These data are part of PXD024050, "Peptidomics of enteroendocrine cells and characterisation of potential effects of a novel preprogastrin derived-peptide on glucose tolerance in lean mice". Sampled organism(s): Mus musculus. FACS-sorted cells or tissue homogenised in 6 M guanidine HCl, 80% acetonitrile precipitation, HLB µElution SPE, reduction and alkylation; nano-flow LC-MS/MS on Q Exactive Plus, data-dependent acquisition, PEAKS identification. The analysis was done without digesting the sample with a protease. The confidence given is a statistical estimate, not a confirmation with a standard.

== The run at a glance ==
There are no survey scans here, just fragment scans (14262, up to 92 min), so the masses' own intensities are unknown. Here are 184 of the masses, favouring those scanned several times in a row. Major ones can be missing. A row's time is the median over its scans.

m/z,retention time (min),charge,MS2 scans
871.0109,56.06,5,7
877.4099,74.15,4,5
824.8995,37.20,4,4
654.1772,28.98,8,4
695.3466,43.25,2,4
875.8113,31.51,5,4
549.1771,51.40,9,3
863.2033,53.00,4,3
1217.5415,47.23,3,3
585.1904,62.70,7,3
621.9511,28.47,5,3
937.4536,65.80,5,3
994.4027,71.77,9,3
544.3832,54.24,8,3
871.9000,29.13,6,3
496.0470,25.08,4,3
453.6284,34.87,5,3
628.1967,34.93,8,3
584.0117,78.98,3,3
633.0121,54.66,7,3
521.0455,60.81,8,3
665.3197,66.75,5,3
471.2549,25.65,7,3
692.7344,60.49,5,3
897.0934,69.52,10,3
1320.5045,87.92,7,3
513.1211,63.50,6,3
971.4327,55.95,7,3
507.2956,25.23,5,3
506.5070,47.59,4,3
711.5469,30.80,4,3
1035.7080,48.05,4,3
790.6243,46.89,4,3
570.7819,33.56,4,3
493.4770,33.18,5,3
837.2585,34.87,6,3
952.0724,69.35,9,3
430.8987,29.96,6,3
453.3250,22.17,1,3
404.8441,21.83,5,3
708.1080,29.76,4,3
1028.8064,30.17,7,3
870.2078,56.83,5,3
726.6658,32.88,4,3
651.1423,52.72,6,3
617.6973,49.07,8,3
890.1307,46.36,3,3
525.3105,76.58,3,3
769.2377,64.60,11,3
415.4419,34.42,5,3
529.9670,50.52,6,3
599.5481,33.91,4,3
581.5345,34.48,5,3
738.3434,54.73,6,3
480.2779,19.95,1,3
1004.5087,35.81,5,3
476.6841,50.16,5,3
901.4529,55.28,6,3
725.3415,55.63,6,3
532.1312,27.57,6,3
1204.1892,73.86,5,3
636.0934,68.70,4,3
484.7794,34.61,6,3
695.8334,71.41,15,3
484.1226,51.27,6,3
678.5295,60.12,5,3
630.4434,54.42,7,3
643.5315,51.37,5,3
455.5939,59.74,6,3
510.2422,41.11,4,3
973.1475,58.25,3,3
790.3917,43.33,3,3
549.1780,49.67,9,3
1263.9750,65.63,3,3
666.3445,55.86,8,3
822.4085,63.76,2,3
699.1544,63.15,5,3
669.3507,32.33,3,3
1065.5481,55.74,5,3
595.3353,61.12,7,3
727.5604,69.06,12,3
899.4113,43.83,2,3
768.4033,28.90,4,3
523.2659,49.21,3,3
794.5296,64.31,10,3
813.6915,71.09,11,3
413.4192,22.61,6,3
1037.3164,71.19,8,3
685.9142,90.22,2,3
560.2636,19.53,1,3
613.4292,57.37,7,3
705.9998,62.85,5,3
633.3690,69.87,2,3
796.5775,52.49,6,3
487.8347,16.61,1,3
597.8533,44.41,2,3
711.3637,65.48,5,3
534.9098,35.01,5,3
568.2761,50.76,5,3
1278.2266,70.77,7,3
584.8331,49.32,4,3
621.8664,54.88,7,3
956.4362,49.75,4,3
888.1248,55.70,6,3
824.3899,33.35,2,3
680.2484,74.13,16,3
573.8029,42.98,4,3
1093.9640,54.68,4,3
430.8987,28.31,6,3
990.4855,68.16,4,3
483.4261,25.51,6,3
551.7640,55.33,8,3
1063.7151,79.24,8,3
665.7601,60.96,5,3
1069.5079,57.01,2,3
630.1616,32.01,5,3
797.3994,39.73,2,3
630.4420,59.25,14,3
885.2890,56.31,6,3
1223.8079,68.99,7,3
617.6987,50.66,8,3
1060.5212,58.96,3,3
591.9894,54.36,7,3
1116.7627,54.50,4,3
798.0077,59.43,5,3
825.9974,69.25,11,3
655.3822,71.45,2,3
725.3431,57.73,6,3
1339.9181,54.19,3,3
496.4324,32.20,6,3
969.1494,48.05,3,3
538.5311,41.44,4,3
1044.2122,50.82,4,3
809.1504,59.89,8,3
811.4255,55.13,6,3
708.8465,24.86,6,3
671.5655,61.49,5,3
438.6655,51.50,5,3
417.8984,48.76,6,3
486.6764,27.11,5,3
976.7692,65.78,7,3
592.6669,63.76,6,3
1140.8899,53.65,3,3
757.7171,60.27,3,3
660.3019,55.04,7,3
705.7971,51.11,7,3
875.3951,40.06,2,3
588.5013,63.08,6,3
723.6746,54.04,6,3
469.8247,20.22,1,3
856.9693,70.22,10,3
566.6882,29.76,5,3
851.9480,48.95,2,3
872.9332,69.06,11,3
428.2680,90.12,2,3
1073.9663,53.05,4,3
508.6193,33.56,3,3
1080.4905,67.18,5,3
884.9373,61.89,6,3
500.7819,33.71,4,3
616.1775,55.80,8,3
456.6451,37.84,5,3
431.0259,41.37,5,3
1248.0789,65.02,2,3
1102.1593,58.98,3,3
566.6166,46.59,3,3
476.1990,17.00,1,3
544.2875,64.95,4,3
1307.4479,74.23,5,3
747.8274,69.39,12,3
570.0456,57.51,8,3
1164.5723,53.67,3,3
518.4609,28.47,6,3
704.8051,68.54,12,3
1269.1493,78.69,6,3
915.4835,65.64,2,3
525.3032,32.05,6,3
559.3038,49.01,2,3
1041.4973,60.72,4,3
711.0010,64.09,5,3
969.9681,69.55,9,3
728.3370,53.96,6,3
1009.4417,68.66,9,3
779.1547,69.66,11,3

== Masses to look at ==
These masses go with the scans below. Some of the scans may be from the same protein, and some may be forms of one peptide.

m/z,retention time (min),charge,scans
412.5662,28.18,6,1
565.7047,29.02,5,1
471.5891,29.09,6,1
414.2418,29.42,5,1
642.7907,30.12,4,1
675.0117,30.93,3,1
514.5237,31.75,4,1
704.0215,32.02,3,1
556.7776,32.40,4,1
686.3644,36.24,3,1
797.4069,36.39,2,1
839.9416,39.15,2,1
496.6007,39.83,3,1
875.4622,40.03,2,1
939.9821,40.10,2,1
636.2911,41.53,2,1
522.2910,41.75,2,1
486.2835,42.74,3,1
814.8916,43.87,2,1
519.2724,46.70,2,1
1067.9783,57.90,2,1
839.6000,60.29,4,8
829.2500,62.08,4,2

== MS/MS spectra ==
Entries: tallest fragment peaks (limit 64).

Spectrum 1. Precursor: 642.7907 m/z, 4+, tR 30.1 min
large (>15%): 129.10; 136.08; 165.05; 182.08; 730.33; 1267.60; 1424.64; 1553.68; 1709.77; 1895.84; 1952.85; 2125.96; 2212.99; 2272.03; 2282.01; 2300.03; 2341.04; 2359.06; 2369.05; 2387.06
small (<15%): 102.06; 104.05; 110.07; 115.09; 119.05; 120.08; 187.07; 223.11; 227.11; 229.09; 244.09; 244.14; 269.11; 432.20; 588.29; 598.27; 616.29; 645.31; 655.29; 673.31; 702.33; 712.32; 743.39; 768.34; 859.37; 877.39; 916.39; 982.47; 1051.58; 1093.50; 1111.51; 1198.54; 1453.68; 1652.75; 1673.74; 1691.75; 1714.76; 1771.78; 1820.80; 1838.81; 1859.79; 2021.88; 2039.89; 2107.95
Best match: SRMGPSGGEGVEPERREAQDSSSY
Posterior probability: 0.99
Other contenders: none
Source protein: LIM and SH3 domain protein 1 (Lasp1, Q61792)
Peak identities: y1 +Y = 182.08, y2 +S = 269.11, y10 = 1198.54, y12 +PE = 1424.64, y13 +E = 1553.68, y14 +V = 1652.75, y15 +G = 1709.77, y16 +E = 1838.81, y17 +G = 1895.84, y18 +G = 1952.85, y19 +S = 2039.89, b2 +SR = 244.14, b4 +MG = 432.20, b6 +PS = 616.29, b7 +G = 673.31, b8 +G = 730.33, b9 +E = 859.37, b10 +G = 916.39, b20 = 2125.96, b21 +S = 2212.99, b22 +S = 2300.03, b23 +S = 2387.06, y13-18^2+ = 768.34, y15-18 = 1691.75, y16-18 = 1820.80, y19-18 = 2021.88, b2-17 = 227.11, b6-18 = 598.27, b7-18 = 655.29, b8-18 = 712.32, b20-18 = 2107.95, b22-18 = 2282.01, b23-18 = 2369.05, a6 = 588.29, a7 = 645.31, a8 = 702.33, a22 = 2272.03, a23 = 2359.06, internal-GE = 187.07, internal-QD = 244.09, immonium E = 102.06, immonium M = 104.05, immonium Y = 136.08

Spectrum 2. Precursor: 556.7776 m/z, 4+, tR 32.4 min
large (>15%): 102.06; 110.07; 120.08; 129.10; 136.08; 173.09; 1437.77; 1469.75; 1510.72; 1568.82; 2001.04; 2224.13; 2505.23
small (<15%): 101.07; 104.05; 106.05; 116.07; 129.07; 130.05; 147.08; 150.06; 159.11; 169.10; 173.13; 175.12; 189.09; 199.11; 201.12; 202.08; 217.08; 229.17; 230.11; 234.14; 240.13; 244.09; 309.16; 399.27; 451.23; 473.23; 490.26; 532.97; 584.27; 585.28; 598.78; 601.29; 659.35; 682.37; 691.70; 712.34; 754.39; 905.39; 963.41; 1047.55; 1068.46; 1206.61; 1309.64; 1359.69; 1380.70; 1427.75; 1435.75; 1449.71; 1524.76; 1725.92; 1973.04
Best match: KTQDQISNIKYHEEFEKS
Posterior probability: 0.99
Other contenders: none
Source protein: LIM and SH3 domain protein 1 (Lasp1, Q61792)
Peak identities: y1 +S = 106.05, y2 +K = 234.14, y7 = 905.39, y8 +Y = 1068.46, y9^2+ +K = 598.78, y10 +I = 1309.64, y11^2+ +N = 712.34, y12 +S = 1510.72, b4 = 473.23, b5 +Q = 601.29, y3-18^2+ = 173.09, b5-17 = 584.27, immonium Q = 101.07, immonium E = 102.06, immonium H = 110.07, immonium F = 120.08, immonium Y = 136.08

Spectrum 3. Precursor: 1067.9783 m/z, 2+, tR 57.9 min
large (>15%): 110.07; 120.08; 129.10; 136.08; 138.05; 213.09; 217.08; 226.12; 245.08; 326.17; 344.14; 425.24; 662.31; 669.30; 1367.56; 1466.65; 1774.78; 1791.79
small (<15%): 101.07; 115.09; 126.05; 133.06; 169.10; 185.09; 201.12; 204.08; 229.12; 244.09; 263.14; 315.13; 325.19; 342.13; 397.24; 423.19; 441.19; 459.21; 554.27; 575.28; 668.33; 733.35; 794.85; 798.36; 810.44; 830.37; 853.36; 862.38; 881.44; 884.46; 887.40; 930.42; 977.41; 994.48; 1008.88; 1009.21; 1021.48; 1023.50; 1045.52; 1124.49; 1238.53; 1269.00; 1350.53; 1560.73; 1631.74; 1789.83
Best match: DEVPDLVENFDEASKNEAN
Posterior probability: 0.99
Other contenders: none
Source protein: Transcription factor BTF3 (Btf3, Q64152)
Peak identities: y1 +N = 133.06, y5 = 575.28, y6 +S = 662.31, y7 +A = 733.35, y8 +E = 862.38, y9 +D = 977.41, y10 +F = 1124.49, y11 +N = 1238.53, y12 +E = 1367.56, y13 +V = 1466.65, y16 +PDL = 1791.79, b2 +DE = 245.08, b3 +V = 344.14, b4 +P = 441.19, b6 +DL = 669.30, y3-18 = 315.13, y12-17 = 1350.53, y16-17 = 1774.78, y16-18^2+ = 887.40, b4-18 = 423.19, a2 = 217.08, internal-PD-28 = 185.09, internal-EV-28 = 201.12, internal-PD = 213.09, internal-EV = 229.12, internal-EN = 244.09, internal-EVP = 326.17, internal-VPDL = 425.24, immonium F = 120.08

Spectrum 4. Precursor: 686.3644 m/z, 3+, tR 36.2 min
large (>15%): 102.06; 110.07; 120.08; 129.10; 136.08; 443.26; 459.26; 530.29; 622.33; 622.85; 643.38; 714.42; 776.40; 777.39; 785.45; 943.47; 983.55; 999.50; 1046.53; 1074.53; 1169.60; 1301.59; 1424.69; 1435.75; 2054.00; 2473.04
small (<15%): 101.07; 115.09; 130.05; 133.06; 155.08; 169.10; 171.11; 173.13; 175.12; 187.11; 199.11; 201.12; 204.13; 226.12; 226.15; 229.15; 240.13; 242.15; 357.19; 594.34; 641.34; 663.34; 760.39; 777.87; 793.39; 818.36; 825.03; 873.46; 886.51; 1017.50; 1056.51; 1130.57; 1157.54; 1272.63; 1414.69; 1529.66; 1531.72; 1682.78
Best match: AERPPAPGPGSGPTAALSPAAGK
Posterior probability: 0.99
Other contenders: none
Source protein: Putative adenosylhomocysteinase 3 (Ahcyl2, Q68FL4)
Peak identities: y2 +GK = 204.13, y5 +PAA = 443.26, y6 +S = 530.29, y7 +L = 643.38, y8 +A = 714.42, y9 +A = 785.45, y10 +T = 886.51, y11 +P = 983.55, y15^2+ = 641.34, y17 +PG = 1435.75, b3 +AER = 357.19, b6 +PPA = 622.33, b8 +PG = 776.40, b9 +P = 873.46, b11 +GS = 1017.50, b12 +G = 1074.53, b14 +PT = 1272.63, b16 +AA = 1414.69, y1-18 = 129.10, y2-17 = 187.11, b11-18 = 999.50, b12-18 = 1056.51, b15-18^2+ = 663.34, a6 = 594.34, a12 = 1046.53, internal-APG = 226.12, internal-PAA = 240.13, immonium E = 102.06

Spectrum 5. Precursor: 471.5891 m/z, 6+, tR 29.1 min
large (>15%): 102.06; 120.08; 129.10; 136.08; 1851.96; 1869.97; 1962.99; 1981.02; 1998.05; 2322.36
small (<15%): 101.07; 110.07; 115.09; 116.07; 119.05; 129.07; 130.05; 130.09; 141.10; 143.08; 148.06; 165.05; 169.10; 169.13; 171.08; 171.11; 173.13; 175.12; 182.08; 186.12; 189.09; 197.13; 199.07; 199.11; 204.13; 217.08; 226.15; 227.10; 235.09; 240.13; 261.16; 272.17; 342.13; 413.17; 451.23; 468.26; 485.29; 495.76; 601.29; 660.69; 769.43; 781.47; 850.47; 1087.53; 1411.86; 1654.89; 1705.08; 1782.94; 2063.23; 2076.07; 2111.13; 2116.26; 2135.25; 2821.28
Best match: LKQQSELQSQVRYKEEFEKNKGK
Posterior probability: 0.90
Other contenders: none
Source protein: LIM and SH3 domain protein 1 (Lasp1, Q61792)
Peak identities: y2 +GK = 204.13, y7 = 850.47, y13 = 1654.89, y14 +Q = 1782.94, y15 +S = 1869.97, y16 +Q = 1998.05, y17 +L = 2111.13, y1-18 = 129.10, y1-17 = 130.09, y2-18 = 186.12, y15-18 = 1851.96, y16-17 = 1981.02, immonium Q = 101.07, immonium E = 102.06, immonium F = 120.08, immonium Y = 136.08

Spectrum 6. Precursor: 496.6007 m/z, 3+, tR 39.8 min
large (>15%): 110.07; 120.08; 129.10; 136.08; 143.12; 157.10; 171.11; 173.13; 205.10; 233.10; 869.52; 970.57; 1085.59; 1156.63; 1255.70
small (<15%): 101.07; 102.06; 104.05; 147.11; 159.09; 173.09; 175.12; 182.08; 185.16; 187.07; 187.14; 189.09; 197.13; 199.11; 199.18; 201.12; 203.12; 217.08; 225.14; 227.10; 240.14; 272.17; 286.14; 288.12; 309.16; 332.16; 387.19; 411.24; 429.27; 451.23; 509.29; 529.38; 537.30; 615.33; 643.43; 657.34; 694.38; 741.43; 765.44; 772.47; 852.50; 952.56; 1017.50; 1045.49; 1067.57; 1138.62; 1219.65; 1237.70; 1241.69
Best match: TMVADTPENLRLK
Posterior probability: 0.99
Other contenders: none
Source protein: LIM and SH3 domain protein 1 (Lasp1, Q61792)
Peak identities: y1 +K = 147.11, y4 +LRL = 529.38, y5 +N = 643.43, y6 +E = 772.47, y7 +P = 869.52, y8 +T = 970.57, y9 +D = 1085.59, y10 +A = 1156.63, y11 +V = 1255.70, b2 +TM = 233.10, b3 +V = 332.16, y1-18 = 129.10, y7-17 = 852.50, y8-18 = 952.56, y10-18 = 1138.62, y11-18 = 1237.70, a2 = 205.10, internal-VA-28 = 143.12, internal-VA = 171.11, internal-AD = 187.07, internal-DT-28 = 189.09, internal-TP = 199.11, internal-DT = 217.08, internal-PE = 227.10, internal-VAD = 286.14, internal-ADT = 288.12, internal-VADT = 387.19, immonium E = 102.06, immonium M = 104.05

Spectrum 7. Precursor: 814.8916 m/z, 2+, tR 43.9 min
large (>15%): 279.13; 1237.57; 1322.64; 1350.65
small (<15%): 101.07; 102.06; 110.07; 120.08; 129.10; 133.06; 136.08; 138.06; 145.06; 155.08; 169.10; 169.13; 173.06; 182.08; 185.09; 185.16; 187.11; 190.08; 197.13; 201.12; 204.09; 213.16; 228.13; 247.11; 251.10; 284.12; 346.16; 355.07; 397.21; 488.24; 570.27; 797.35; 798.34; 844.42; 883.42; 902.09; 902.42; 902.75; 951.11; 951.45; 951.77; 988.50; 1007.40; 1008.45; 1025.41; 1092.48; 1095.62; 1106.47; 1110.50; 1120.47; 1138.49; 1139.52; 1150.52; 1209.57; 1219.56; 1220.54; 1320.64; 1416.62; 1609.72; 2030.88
Best match: IVGGYTC(cam)RENSIPY
Posterior probability: 0.90
Other contenders: none
Source protein: Trypsin-5 (Try5, Q9QUK9)
Peak identities: y1 +Y = 182.08, y2 +P = 279.13, y9 = 1139.52, y12 +GGY = 1416.62, b2 +IV = 213.16, b10 = 1150.52, b11 +S = 1237.57, b12 +I = 1350.65, b11-18 = 1219.56, b11-17 = 1220.54, a2 = 185.16, a11 = 1209.57, a12 = 1322.64, internal-SI = 201.12, immonium E = 102.06, immonium Y = 136.08

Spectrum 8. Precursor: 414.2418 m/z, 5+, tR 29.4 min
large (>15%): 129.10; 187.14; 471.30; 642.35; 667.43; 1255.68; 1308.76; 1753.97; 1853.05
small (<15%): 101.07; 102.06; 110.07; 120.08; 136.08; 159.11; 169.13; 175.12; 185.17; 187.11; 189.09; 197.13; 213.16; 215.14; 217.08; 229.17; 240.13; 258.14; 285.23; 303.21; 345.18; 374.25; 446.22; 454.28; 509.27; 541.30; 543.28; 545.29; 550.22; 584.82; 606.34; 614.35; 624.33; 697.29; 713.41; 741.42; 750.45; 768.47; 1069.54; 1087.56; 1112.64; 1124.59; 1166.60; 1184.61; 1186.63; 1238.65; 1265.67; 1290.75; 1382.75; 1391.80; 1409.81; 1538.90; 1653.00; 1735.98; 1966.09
Best match: TLVSEKTPVSEKTPVPAKR
Posterior probability: 0.99
Other contenders: none
Source protein: Ladinin-1 (Lad1, P57016)
Peak identities: y1 +R = 175.12, y2 +K = 303.21, y3 +A = 374.25, y4 +P = 471.30, y6 +PV = 667.43, y7 +T = 768.47, y10 +SEK = 1112.64, y12 +PV = 1308.76, y13 +T = 1409.81, y16 +SEK = 1753.97, y17 +V = 1853.05, b2 +TL = 215.14, y4-17 = 454.28, y12-18 = 1290.75, y13-18 = 1391.80, y16-18 = 1735.98, b2-18 = 197.13, b7-18 = 741.42, b13-18 = 1382.75, a2 = 187.14, internal-VS-28 = 159.11, internal-LV-28 = 185.17, internal-VS = 187.11, internal-SE-28 = 189.09, internal-LV = 213.16, internal-SE = 217.08, internal-EK-18 = 240.13, internal-EK = 258.14, internal-SEK = 345.18, internal-SEKT = 446.22, internal-PVSEK = 541.30, internal-PVSEKT = 642.35, immonium E = 102.06

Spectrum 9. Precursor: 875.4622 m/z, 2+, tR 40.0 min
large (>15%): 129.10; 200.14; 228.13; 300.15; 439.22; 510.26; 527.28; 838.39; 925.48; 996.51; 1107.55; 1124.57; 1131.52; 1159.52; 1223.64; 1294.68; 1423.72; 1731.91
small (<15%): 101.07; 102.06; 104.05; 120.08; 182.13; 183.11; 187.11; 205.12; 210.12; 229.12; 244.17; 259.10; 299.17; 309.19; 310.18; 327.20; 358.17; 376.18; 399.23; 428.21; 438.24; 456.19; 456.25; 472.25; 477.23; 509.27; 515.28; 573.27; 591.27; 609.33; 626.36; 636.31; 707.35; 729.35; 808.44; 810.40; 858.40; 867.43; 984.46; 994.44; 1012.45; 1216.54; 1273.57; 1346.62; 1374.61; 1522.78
Best match: QVVEAVQAPVQERPEA
Posterior probability: 0.99
Other contenders: none
Source protein: Ladinin-1 (Lad1, P57016)
Peak identities: y4 = 472.25, y6 +QE = 729.35, y8 +PV = 925.48, y9 +A = 996.51, y10 +Q = 1124.57, y11 +V = 1223.64, y12 +A = 1294.68, y13 +E = 1423.72, y14 +V = 1522.78, b2 +QV = 228.13, b3 +V = 327.20, b4 +E = 456.25, b5 +A = 527.28, b6 +V = 626.36, y10-17 = 1107.55, b2-18 = 210.12, b3-18 = 309.19, b3-17 = 310.18, b4-18 = 438.24, b4-17 = 439.22, b5-18 = 509.27, b5-17 = 510.26, b6-17 = 609.33, a1 = 101.07, a2 = 200.14, internal-VE = 229.12, internal-AVQ = 299.17, internal-VEA = 300.15, internal-VVEA = 399.23, internal-EAVQ = 428.21, immonium E = 102.06

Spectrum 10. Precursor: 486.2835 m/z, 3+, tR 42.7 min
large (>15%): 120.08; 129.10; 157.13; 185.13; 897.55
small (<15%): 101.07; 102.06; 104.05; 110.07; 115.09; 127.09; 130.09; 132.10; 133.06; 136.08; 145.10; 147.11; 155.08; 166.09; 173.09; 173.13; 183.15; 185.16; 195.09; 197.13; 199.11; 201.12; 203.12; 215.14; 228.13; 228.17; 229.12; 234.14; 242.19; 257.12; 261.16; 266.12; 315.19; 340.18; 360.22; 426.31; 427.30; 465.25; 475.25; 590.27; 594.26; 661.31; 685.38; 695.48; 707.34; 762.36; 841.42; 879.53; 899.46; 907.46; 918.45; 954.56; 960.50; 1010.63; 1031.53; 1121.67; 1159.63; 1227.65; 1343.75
Best match: IALKLGVTADDVKN
Posterior probability: 0.99
Other contenders: none
Source protein: Malate dehydrogenase, cytoplasmic (Mdh1, P14152)
Peak identities: y1 +N = 133.06, y2 +K = 261.16, y3 +V = 360.22, y4 +D = 475.25, y5 +D = 590.27, y6 +A = 661.31, y7 +T = 762.36, y9 +GV = 918.45, y10 +L = 1031.53, y11 +K = 1159.63, y13 +AL = 1343.75, b2 +IA = 185.13, b4 +LK = 426.31, b7 +LGV = 695.48, a2 = 157.13

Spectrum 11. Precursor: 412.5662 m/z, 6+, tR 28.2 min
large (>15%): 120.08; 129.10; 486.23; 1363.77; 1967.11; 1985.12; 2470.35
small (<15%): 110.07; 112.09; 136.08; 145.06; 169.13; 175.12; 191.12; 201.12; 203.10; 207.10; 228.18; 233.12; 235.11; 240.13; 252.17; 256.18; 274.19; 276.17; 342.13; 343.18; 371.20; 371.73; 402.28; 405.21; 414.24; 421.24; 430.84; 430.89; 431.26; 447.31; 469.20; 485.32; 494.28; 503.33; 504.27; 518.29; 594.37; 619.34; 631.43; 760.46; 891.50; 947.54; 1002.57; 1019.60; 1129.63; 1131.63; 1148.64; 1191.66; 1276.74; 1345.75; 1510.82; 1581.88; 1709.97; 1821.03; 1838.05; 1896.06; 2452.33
Best match: RVDDFKKAFSKEKMEKTKVR
Posterior probability: 0.99
Other contenders: none
Source protein: Caveolae-associated protein 1 (Cavin1, O54724)
Peak identities: y1 +R = 175.12, y2 +V = 274.19, y3 +K = 402.28, y4 +T = 503.33, y4^2+ = 252.17, y5 +K = 631.43, y6 +E = 760.46, y7 +M = 891.50, y8 +K = 1019.60, y9 +E = 1148.64, y10 +K = 1276.74, y11 +S = 1363.77, y12 +F = 1510.82, y13 +A = 1581.88, y14 +K = 1709.97, y15 +K = 1838.05, y16 +F = 1985.12, b2 +RV = 256.18, b3 +D = 371.20, b4 +D = 486.23, y4-18 = 485.32, y6-18^2+ = 371.73, y8-17 = 1002.57, y9-17 = 1131.63, y11-18 = 1345.75, y15-17 = 1821.03, y16-18 = 1967.11, b2-17^2+ = 120.08, b4-17 = 469.20, b4-17^2+ = 235.11, a2 = 228.18, p = 2470.35, immonium R-17 = 112.09

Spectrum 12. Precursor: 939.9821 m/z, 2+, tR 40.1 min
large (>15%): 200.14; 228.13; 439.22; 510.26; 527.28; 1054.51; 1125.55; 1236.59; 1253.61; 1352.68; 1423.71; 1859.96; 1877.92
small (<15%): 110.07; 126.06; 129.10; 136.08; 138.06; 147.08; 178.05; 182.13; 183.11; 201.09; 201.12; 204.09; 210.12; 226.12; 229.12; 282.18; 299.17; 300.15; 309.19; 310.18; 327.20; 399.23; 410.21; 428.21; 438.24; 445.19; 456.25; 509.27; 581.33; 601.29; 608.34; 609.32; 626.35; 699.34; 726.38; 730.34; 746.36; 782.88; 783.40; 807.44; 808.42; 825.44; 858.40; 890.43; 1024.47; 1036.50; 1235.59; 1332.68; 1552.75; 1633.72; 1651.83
Against scan 9, the neutral mass is about 129.04 Da heavier. The peaks in common include that scan's b2, b3, b4, b5 and b6. Shifted by that mass: that scan's y4 to 601.29 (y5 here), y6 to 858.40 (y7 here), y8 to 1054.51 (y9 here), y9 to 1125.55 (y10 here), y10 to 1253.61 (y11 here).
Best match: QVVEAVQAPVQERPEAE
Posterior probability: 0.99
Other contenders: none
Source protein: Ladinin-1 (Lad1, P57016)
Peak identities: y4 = 445.19, y5 +R = 601.29, y6 +E = 730.34, y7 +Q = 858.40, y9 +PV = 1054.51, y10 +A = 1125.55, y11 +Q = 1253.61, y12 +V = 1352.68, y13 +A = 1423.71, y14 +E = 1552.75, y15 +V = 1651.83, b2 +QV = 228.13, b3 +V = 327.20, b4 +E = 456.25, b5 +A = 527.28, b6 +V = 626.35, b8 +QA = 825.44, y2-18 = 201.09, y9-18 = 1036.50, y11-17 = 1236.59, b2-18 = 210.12, b3-18 = 309.19, b3-17 = 310.18, b4-18 = 438.24, b4-17 = 439.22, b5-18 = 509.27, b5-17 = 510.26, b6-18 = 608.34, b6-17 = 609.32, b8-18 = 807.44, b8-17 = 808.42, a2 = 200.14, internal-VE-28 = 201.12, internal-VE = 229.12, internal-AVQ = 299.17, internal-VEA = 300.15, internal-VVEA = 399.23, internal-EAVQ = 428.21

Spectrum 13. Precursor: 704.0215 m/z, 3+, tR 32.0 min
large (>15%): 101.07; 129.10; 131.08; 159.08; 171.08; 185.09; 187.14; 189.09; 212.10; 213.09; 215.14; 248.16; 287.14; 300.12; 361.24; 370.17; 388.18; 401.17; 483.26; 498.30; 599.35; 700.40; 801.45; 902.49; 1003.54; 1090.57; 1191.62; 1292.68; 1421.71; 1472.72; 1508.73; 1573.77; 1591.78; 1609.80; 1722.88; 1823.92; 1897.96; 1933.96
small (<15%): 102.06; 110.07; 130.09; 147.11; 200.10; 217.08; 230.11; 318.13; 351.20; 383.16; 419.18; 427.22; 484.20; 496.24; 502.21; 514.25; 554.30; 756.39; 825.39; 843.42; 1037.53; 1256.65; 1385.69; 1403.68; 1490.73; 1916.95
Best match: SAQTITSETTSTTTTTHITK
Posterior probability: 0.99
Other contenders: none
Source protein: Band 4.1-like protein 3 (Epb41l3, Q9WV92)
Peak identities: y1 +K = 147.11, y2 +T = 248.16, y3 +I = 361.24, y4 +H = 498.30, y5 +T = 599.35, y6 +T = 700.40, y7 +T = 801.45, y8 +T = 902.49, y9 +T = 1003.54, y10 +S = 1090.57, y11 +T = 1191.62, y12 +T = 1292.68, y13 +E = 1421.71, y14 +S = 1508.73, y15 +T = 1609.80, y16 +I = 1722.88, y17 +T = 1823.92, b2 +SA = 159.08, b3 +Q = 287.14, b4 +T = 388.18, y1-18 = 129.10, y1-17 = 130.09, y14-18 = 1490.73, y15-18 = 1591.78, y18-18 = 1933.96, b4-18 = 370.17, b5-18 = 483.26, a2 = 131.08, internal-TS-18 = 171.08, internal-TI-28 = 187.14, internal-TS = 189.09, internal-AQ = 200.10, internal-QT-18 = 212.10, internal-TI = 215.14, internal-SE = 217.08, internal-QT = 230.11, internal-TSE-18 = 300.12, internal-TSE = 318.13, internal-TSET = 419.18, immonium E = 102.06, immonium H = 110.07

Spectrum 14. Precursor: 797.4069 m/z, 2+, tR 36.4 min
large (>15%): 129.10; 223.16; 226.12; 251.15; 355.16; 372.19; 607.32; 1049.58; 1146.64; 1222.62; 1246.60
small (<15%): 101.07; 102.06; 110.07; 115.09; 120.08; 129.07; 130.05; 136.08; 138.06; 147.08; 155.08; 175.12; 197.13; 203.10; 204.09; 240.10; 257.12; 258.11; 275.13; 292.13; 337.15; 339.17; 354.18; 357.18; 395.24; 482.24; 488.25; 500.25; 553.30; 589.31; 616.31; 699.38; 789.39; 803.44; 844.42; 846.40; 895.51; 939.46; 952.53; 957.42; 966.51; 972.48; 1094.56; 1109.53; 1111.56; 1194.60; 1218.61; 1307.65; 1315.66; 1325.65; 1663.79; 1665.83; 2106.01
Best match: HIPTSAPVYQQPQQ
Posterior probability: 0.99
Other contenders: none
Source protein: LIM and SH3 domain protein 1 (Lasp1, Q61792)
Peak identities: y1 +Q = 147.08, y2 +Q = 275.13, y3 +P = 372.19, y4 +Q = 500.25, y11 = 1246.60, b2 +HI = 251.15, b6 = 607.32, b8 +PV = 803.44, b9 +Y = 966.51, b10 +Q = 1094.56, b11 +Q = 1222.62, y1-18 = 129.07, y1-17 = 130.05, y2-18 = 257.12, y2-17 = 258.11, y3-18 = 354.18, y3-17 = 355.16, y4-18 = 482.24, y12-18 = 1325.65, b6-18 = 589.31, a2 = 223.16, internal-PV = 197.13, internal-QP = 226.12, internal-YQ = 292.13, internal-PTSA = 357.18, internal-PVYQ = 488.25, internal-PTSAPV = 553.30, internal-PVYQQ = 616.31, immonium Q = 101.07, immonium H = 110.07, immonium Y = 136.08

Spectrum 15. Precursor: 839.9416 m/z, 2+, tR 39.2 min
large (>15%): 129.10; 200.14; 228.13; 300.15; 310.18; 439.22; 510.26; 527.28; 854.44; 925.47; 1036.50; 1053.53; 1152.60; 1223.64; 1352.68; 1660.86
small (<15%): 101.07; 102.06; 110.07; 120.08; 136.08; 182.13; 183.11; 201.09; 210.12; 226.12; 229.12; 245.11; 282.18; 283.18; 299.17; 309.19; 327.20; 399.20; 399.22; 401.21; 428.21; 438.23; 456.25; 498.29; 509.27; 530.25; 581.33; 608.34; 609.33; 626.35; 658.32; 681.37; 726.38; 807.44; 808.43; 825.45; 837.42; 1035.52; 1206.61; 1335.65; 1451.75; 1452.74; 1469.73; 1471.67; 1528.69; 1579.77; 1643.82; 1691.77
Compared with scan 9, this peptide measures about 71.04 Da lighter. Recurring here: scan 9's b2, b3, b4, b5 and b6. Moved by the same mass: scan 9's y4 to 401.21 (y3 here), y6 to 658.32 (y5 here), y8 to 854.44 (y7 here), y9 to 925.47 (y8 here), y10 to 1053.53 (y9 here).
Best match: QVVEAVQAPVQERPE
Posterior probability: 0.99
Other contenders: none
Source protein: Ladinin-1 (Lad1, P57016)
Peak identities: y2 +PE = 245.11, y3 +R = 401.21, y4 +E = 530.25, y5 +Q = 658.32, y7 +PV = 854.44, y8 +A = 925.47, y9 +Q = 1053.53, y10 +V = 1152.60, y11 +A = 1223.64, y12 +E = 1352.68, y13 +V = 1451.75, y13^2+ = 726.38, b2 +QV = 228.13, b3 +V = 327.20, b4 +E = 456.25, b5 +A = 527.28, b6 +V = 626.35, b8 +QA = 825.45, y7-17 = 837.42, y9-18 = 1035.52, y9-17 = 1036.50, y11-17 = 1206.61, y12-17 = 1335.65, b2-18 = 210.12, b3-18 = 309.19, b3-17 = 310.18, b4-18 = 438.23, b4-17 = 439.22, b5-18 = 509.27, b5-17 = 510.26, b6-18 = 608.34, b6-17 = 609.33, b8-18 = 807.44, b8-17 = 808.43, a2 = 200.14, internal-EA = 201.09, internal-VE = 229.12, internal-AVQ = 299.17, internal-VEA = 300.15, internal-VVEA = 399.22, internal-EAVQ = 428.21, immonium E = 102.06, y13 13C = 1452.74

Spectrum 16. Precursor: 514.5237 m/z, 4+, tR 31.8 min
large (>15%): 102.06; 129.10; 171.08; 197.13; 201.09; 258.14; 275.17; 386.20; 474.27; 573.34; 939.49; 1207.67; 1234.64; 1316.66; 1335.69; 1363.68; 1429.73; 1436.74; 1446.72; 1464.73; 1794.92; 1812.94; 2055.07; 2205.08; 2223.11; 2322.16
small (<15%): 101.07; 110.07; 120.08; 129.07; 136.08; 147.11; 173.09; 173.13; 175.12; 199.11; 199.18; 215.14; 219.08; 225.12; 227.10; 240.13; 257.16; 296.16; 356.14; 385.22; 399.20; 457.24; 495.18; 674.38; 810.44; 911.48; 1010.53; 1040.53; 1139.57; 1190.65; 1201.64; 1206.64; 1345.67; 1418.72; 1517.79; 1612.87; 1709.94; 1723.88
Best match: ELAEGEKRLPEETVAQQK
Posterior probability: 0.90
Other contenders: none
Source protein: Ladinin-1 (Lad1, P57016)
Peak identities: y1 +K = 147.11, y2 +Q = 275.17, y4 +AQ = 474.27, y5 +V = 573.34, y6 +T = 674.38, y14 = 1612.87, y16 +AE = 1812.94, b8^2+ = 457.24, y1-18 = 129.10, y2-18 = 257.16, y2-17 = 258.14, y3-18 = 385.22, y3-17 = 386.20, y15-18 = 1723.88, y16-18 = 1794.92, b2-18 = 225.12, b3-18 = 296.16, b11-18 = 1234.64, b12-18 = 1363.68, b13-18 = 1464.73, a1 = 102.06, a2 = 215.14, p = 2055.07, internal-PEE = 356.14, immonium Q = 101.07

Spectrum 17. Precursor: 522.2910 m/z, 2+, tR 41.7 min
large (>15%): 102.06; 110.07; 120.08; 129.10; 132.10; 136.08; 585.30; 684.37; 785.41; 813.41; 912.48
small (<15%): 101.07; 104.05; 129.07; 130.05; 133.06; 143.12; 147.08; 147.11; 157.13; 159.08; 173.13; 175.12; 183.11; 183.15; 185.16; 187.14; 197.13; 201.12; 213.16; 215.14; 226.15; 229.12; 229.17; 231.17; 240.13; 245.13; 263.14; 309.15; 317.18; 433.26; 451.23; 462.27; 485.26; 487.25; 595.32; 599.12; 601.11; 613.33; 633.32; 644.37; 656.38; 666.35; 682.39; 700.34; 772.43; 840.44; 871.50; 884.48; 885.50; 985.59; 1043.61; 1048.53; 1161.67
Best match: IREGEVEVL
Posterior probability: 0.90
Other contenders: none
Source protein: Caveolae-associated protein 1 (Cavin1, O54724)
Peak identities: y1 +L = 132.10, y2 +V = 231.17, b5 = 585.30, b6 +V = 684.37, b7 +E = 813.41, b8 +V = 912.48, y2-18 = 213.16, b6-18 = 666.35, a6 = 656.38, a7 = 785.41, a8 = 884.48, immonium E = 102.06

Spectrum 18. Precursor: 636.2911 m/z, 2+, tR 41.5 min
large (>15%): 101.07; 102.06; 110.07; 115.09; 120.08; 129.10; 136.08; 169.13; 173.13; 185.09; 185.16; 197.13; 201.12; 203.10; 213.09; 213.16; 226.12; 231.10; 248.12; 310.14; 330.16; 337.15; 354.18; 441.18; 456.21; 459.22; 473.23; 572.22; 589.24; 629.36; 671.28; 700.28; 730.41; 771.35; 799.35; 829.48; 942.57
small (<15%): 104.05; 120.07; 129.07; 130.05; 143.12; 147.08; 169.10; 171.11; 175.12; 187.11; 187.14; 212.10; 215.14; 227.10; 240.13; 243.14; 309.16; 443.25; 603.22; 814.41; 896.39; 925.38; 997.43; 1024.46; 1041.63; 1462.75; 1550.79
Best match: VPPDMMQPQQT
Posterior probability: 0.99
Other contenders: none
Source protein: Protein YIPF5 (Yipf5, Q9EQQ2)
Peak identities: y1 +T = 120.07, y2 +Q = 248.12, y4 +PQ = 473.23, b2 +VP = 197.13, b6 = 671.28, b7 +Q = 799.35, b8 +P = 896.39, b9 +Q = 1024.46, y1-18 = 102.06, y2-17 = 231.10, y4-17 = 456.21, a2 = 169.13, a7 = 771.35, internal-PPD = 310.14, internal-QPQ = 354.18, internal-PPDM = 441.18, internal-PPDMM = 572.22, internal-PDMMQ = 603.22, internal-PPDMMQ = 700.28, immonium Q = 101.07, immonium M = 104.05

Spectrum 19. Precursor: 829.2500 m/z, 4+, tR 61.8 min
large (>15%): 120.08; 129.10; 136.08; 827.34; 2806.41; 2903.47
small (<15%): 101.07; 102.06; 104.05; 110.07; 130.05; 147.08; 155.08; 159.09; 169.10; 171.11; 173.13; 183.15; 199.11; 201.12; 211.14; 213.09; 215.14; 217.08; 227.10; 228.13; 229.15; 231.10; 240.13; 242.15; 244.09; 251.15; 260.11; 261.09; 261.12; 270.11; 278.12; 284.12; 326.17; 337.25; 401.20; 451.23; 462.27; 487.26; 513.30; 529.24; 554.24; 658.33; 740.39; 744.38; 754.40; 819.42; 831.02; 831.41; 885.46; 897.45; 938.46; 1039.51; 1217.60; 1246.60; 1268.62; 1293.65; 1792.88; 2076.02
Best match: unidentified

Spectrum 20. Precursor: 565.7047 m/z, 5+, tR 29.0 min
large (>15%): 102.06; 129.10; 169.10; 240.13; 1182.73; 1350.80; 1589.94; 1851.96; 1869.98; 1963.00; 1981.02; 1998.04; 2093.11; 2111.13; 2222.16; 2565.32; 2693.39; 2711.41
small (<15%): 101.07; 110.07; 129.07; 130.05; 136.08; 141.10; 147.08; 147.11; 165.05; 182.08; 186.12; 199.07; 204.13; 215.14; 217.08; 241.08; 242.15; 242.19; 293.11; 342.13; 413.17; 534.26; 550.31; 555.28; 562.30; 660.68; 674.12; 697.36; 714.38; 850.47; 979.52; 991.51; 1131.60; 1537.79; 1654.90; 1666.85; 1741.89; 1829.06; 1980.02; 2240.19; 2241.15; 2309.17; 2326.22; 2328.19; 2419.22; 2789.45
Same neutral mass as scan 5, in a different charge state and at about the same time. Recurring here: that scan's y2, y7, y13, y15, y16 and y17.
Best match: LKQQSELQSQVRYKEEFEKNKGK
Posterior probability: 0.99
Other contenders: none
Source protein: LIM and SH3 domain protein 1 (Lasp1, Q61792)
Peak identities: y1 +K = 147.11, y2 +G = 204.13, y7 = 850.47, y8 +E = 979.52, y13 = 1654.90, y15 +SQ = 1869.98, y16 +Q = 1998.04, y17 +L = 2111.13, y18 +E = 2240.19, y22 = 2711.41, b2 +LK = 242.19, b6 = 714.38, y1-18 = 129.10, y2-18 = 186.12, y12-18 = 1537.79, y15-18 = 1851.96, y16-18 = 1980.02, y16-17 = 1981.02, y17-18 = 2093.11, y18-18 = 2222.16, y19-18 = 2309.17, y21-18 = 2565.32, y22-18 = 2693.39, b6-17 = 697.36, p-17^5+ = 562.30, internal-SE-18 = 199.07, internal-SE = 217.08, internal-LQ = 242.15, internal-KEEF = 534.26, immonium Q = 101.07, immonium E = 102.06, immonium Y = 136.08

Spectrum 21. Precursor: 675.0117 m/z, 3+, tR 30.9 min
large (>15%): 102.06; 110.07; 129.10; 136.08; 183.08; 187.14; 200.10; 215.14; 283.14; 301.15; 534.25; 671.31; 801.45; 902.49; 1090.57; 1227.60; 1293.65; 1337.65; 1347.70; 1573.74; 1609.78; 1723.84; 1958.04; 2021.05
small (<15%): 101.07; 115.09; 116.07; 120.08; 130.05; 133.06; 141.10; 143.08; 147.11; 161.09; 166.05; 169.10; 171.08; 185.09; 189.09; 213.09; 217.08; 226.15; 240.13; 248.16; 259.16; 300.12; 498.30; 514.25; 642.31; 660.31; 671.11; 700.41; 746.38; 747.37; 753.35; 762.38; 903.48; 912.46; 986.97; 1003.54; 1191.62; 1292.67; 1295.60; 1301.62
Relative to scan 13, the neutral mass is about 87.03 Da lighter. Shared peaks include that scan's y6, y7, y8, y9, y10, y11, y12 and y15. Moved by the same mass: scan 13's b3 to 200.10 (b2 here), b4 to 301.15 (b3 here).
Best match: AQTITSETTSTTTTTHITK
Posterior probability: 0.99
Other contenders: none
Source protein: Band 4.1-like protein 3 (Epb41l3, Q9WV92)
Peak identities: y1 +K = 147.11, y2 +T = 248.16, y4 +HI = 498.30, y6 +TT = 700.41, y7 +T = 801.45, y8 +T = 902.49, y9 +T = 1003.54, y10 +S = 1090.57, y11 +T = 1191.62, y12 +T = 1292.67, y15 +TSE = 1609.78, y17^2+ +TI = 912.46, b2 +AQ = 200.10, b3 +T = 301.15, y1-18 = 129.10, y2-17^2+ = 116.07, b2-17 = 183.08, b3-18 = 283.14, immonium Q = 101.07, immonium E = 102.06, immonium H = 110.07

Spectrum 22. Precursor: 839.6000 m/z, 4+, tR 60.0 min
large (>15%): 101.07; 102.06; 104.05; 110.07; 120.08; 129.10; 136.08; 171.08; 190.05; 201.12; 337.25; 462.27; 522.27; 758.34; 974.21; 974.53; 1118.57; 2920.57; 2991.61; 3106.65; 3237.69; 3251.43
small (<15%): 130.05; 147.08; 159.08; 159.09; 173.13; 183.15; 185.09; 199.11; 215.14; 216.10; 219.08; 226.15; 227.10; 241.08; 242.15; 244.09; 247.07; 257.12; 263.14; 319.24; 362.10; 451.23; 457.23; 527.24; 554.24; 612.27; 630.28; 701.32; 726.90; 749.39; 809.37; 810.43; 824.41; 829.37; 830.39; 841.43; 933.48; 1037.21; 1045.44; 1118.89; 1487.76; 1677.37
Best match: unknown

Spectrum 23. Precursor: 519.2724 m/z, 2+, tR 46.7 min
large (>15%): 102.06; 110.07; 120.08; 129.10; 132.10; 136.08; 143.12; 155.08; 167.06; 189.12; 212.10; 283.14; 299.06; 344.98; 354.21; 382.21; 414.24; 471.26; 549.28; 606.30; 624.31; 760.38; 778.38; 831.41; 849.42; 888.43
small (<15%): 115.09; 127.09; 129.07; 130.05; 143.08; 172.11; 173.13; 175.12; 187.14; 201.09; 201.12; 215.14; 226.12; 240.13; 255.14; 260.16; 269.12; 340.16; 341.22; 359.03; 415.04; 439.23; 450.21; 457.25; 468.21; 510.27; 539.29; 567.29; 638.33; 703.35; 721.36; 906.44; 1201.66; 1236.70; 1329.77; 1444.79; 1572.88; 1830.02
Best match: GPGGLGGAGPGAGL
Posterior probability: 0.99
Other contenders: none
Source protein: Elastin (Eln, P54320)
Peak identities: y1 +L = 132.10, y2 +G = 189.12, y3 +A = 260.16, y5 +PG = 414.24, y6 +G = 471.26, b2 +GP = 155.08, b3 +G = 212.10, b4 +G = 269.12, b5 +L = 382.21, b6 +G = 439.23, b8 +GA = 567.29, b9 +G = 624.31, b10 +P = 721.36, b11 +G = 778.38, b12 +A = 849.42, b13 +G = 906.44, b8-18 = 549.28, b9-18 = 606.30, b10-18 = 703.35, b11-18 = 760.38, b12-18 = 831.41, b13-18 = 888.43, a2 = 127.09, a5 = 354.21, a8 = 539.29, p-18^2+ = 510.27, internal-GA = 129.07, internal-AGP = 226.12, internal-GAGP = 283.14

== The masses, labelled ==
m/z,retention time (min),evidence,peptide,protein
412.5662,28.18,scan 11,RVDDFKKAFSKEKMEKTKVR,Cavin1
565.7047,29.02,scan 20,LKQQSELQSQVRYKEEFEKNKGK,Lasp1
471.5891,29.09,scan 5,LKQQSELQSQVRYKEEFEKNKGK,Lasp1
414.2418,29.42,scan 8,TLVSEKTPVSEKTPVPAKR,Lad1
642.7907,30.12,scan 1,SRMGPSGGEGVEPERREAQDSSSY,Lasp1
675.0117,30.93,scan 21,AQTITSETTSTTTTTHITK,Epb41l3
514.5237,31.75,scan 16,ELAEGEKRLPEETVAQQK,Lad1
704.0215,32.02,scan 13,SAQTITSETTSTTTTTHITK,Epb41l3
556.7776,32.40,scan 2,KTQDQISNIKYHEEFEKS,Lasp1
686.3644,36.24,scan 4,AERPPAPGPGSGPTAALSPAAGK,Ahcyl2
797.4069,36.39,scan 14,HIPTSAPVYQQPQQ,Lasp1
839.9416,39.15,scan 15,QVVEAVQAPVQERPE,Lad1
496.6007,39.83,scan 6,TMVADTPENLRLK,Lasp1
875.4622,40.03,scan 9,QVVEAVQAPVQERPEA,Lad1
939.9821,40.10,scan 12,QVVEAVQAPVQERPEAE,Lad1
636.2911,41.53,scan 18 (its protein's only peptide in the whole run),VPPDMMQPQQT,Yipf5 (rests on one peptide)
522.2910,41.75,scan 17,IREGEVEVL,Cavin1
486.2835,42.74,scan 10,IALKLGVTADDVKN,Mdh1
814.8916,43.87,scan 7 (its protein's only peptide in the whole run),IVGGYTC(cam)RENSIPY,Try5 (rests on one peptide)
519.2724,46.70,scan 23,GPGGLGGAGPGAGL,Eln
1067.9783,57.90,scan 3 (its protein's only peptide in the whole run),DEVPDLVENFDEASKNEAN,Btf3 (rests on one peptide)
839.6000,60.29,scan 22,no label,-
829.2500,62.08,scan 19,no label,-

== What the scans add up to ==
- Scans 1, 2, 5, 6, 14 and 20: 5 peptides of LIM and SH3 domain protein 1 (Lasp1, Q61792). These scans cover residues 63-96, 112-152 and 165-178 of its 263 residues.
- Scans 8, 9, 12, 15 and 16: 5 peptides of Ladinin-1 (Lad1, P57016). These scans cover residues 98-114 and 163-199 of its 528 residues.
- Scans 11 and 17: 2 peptides of Caveolae-associated protein 1 (Cavin1, O54724). These scans cover residues 230-249 and 330-338 of its 392 residues.
- Scans 13 and 21: 2 peptides of Band 4.1-like protein 3 (Epb41l3, Q9WV92). These scans cover residues 847-866 of its 929 residues.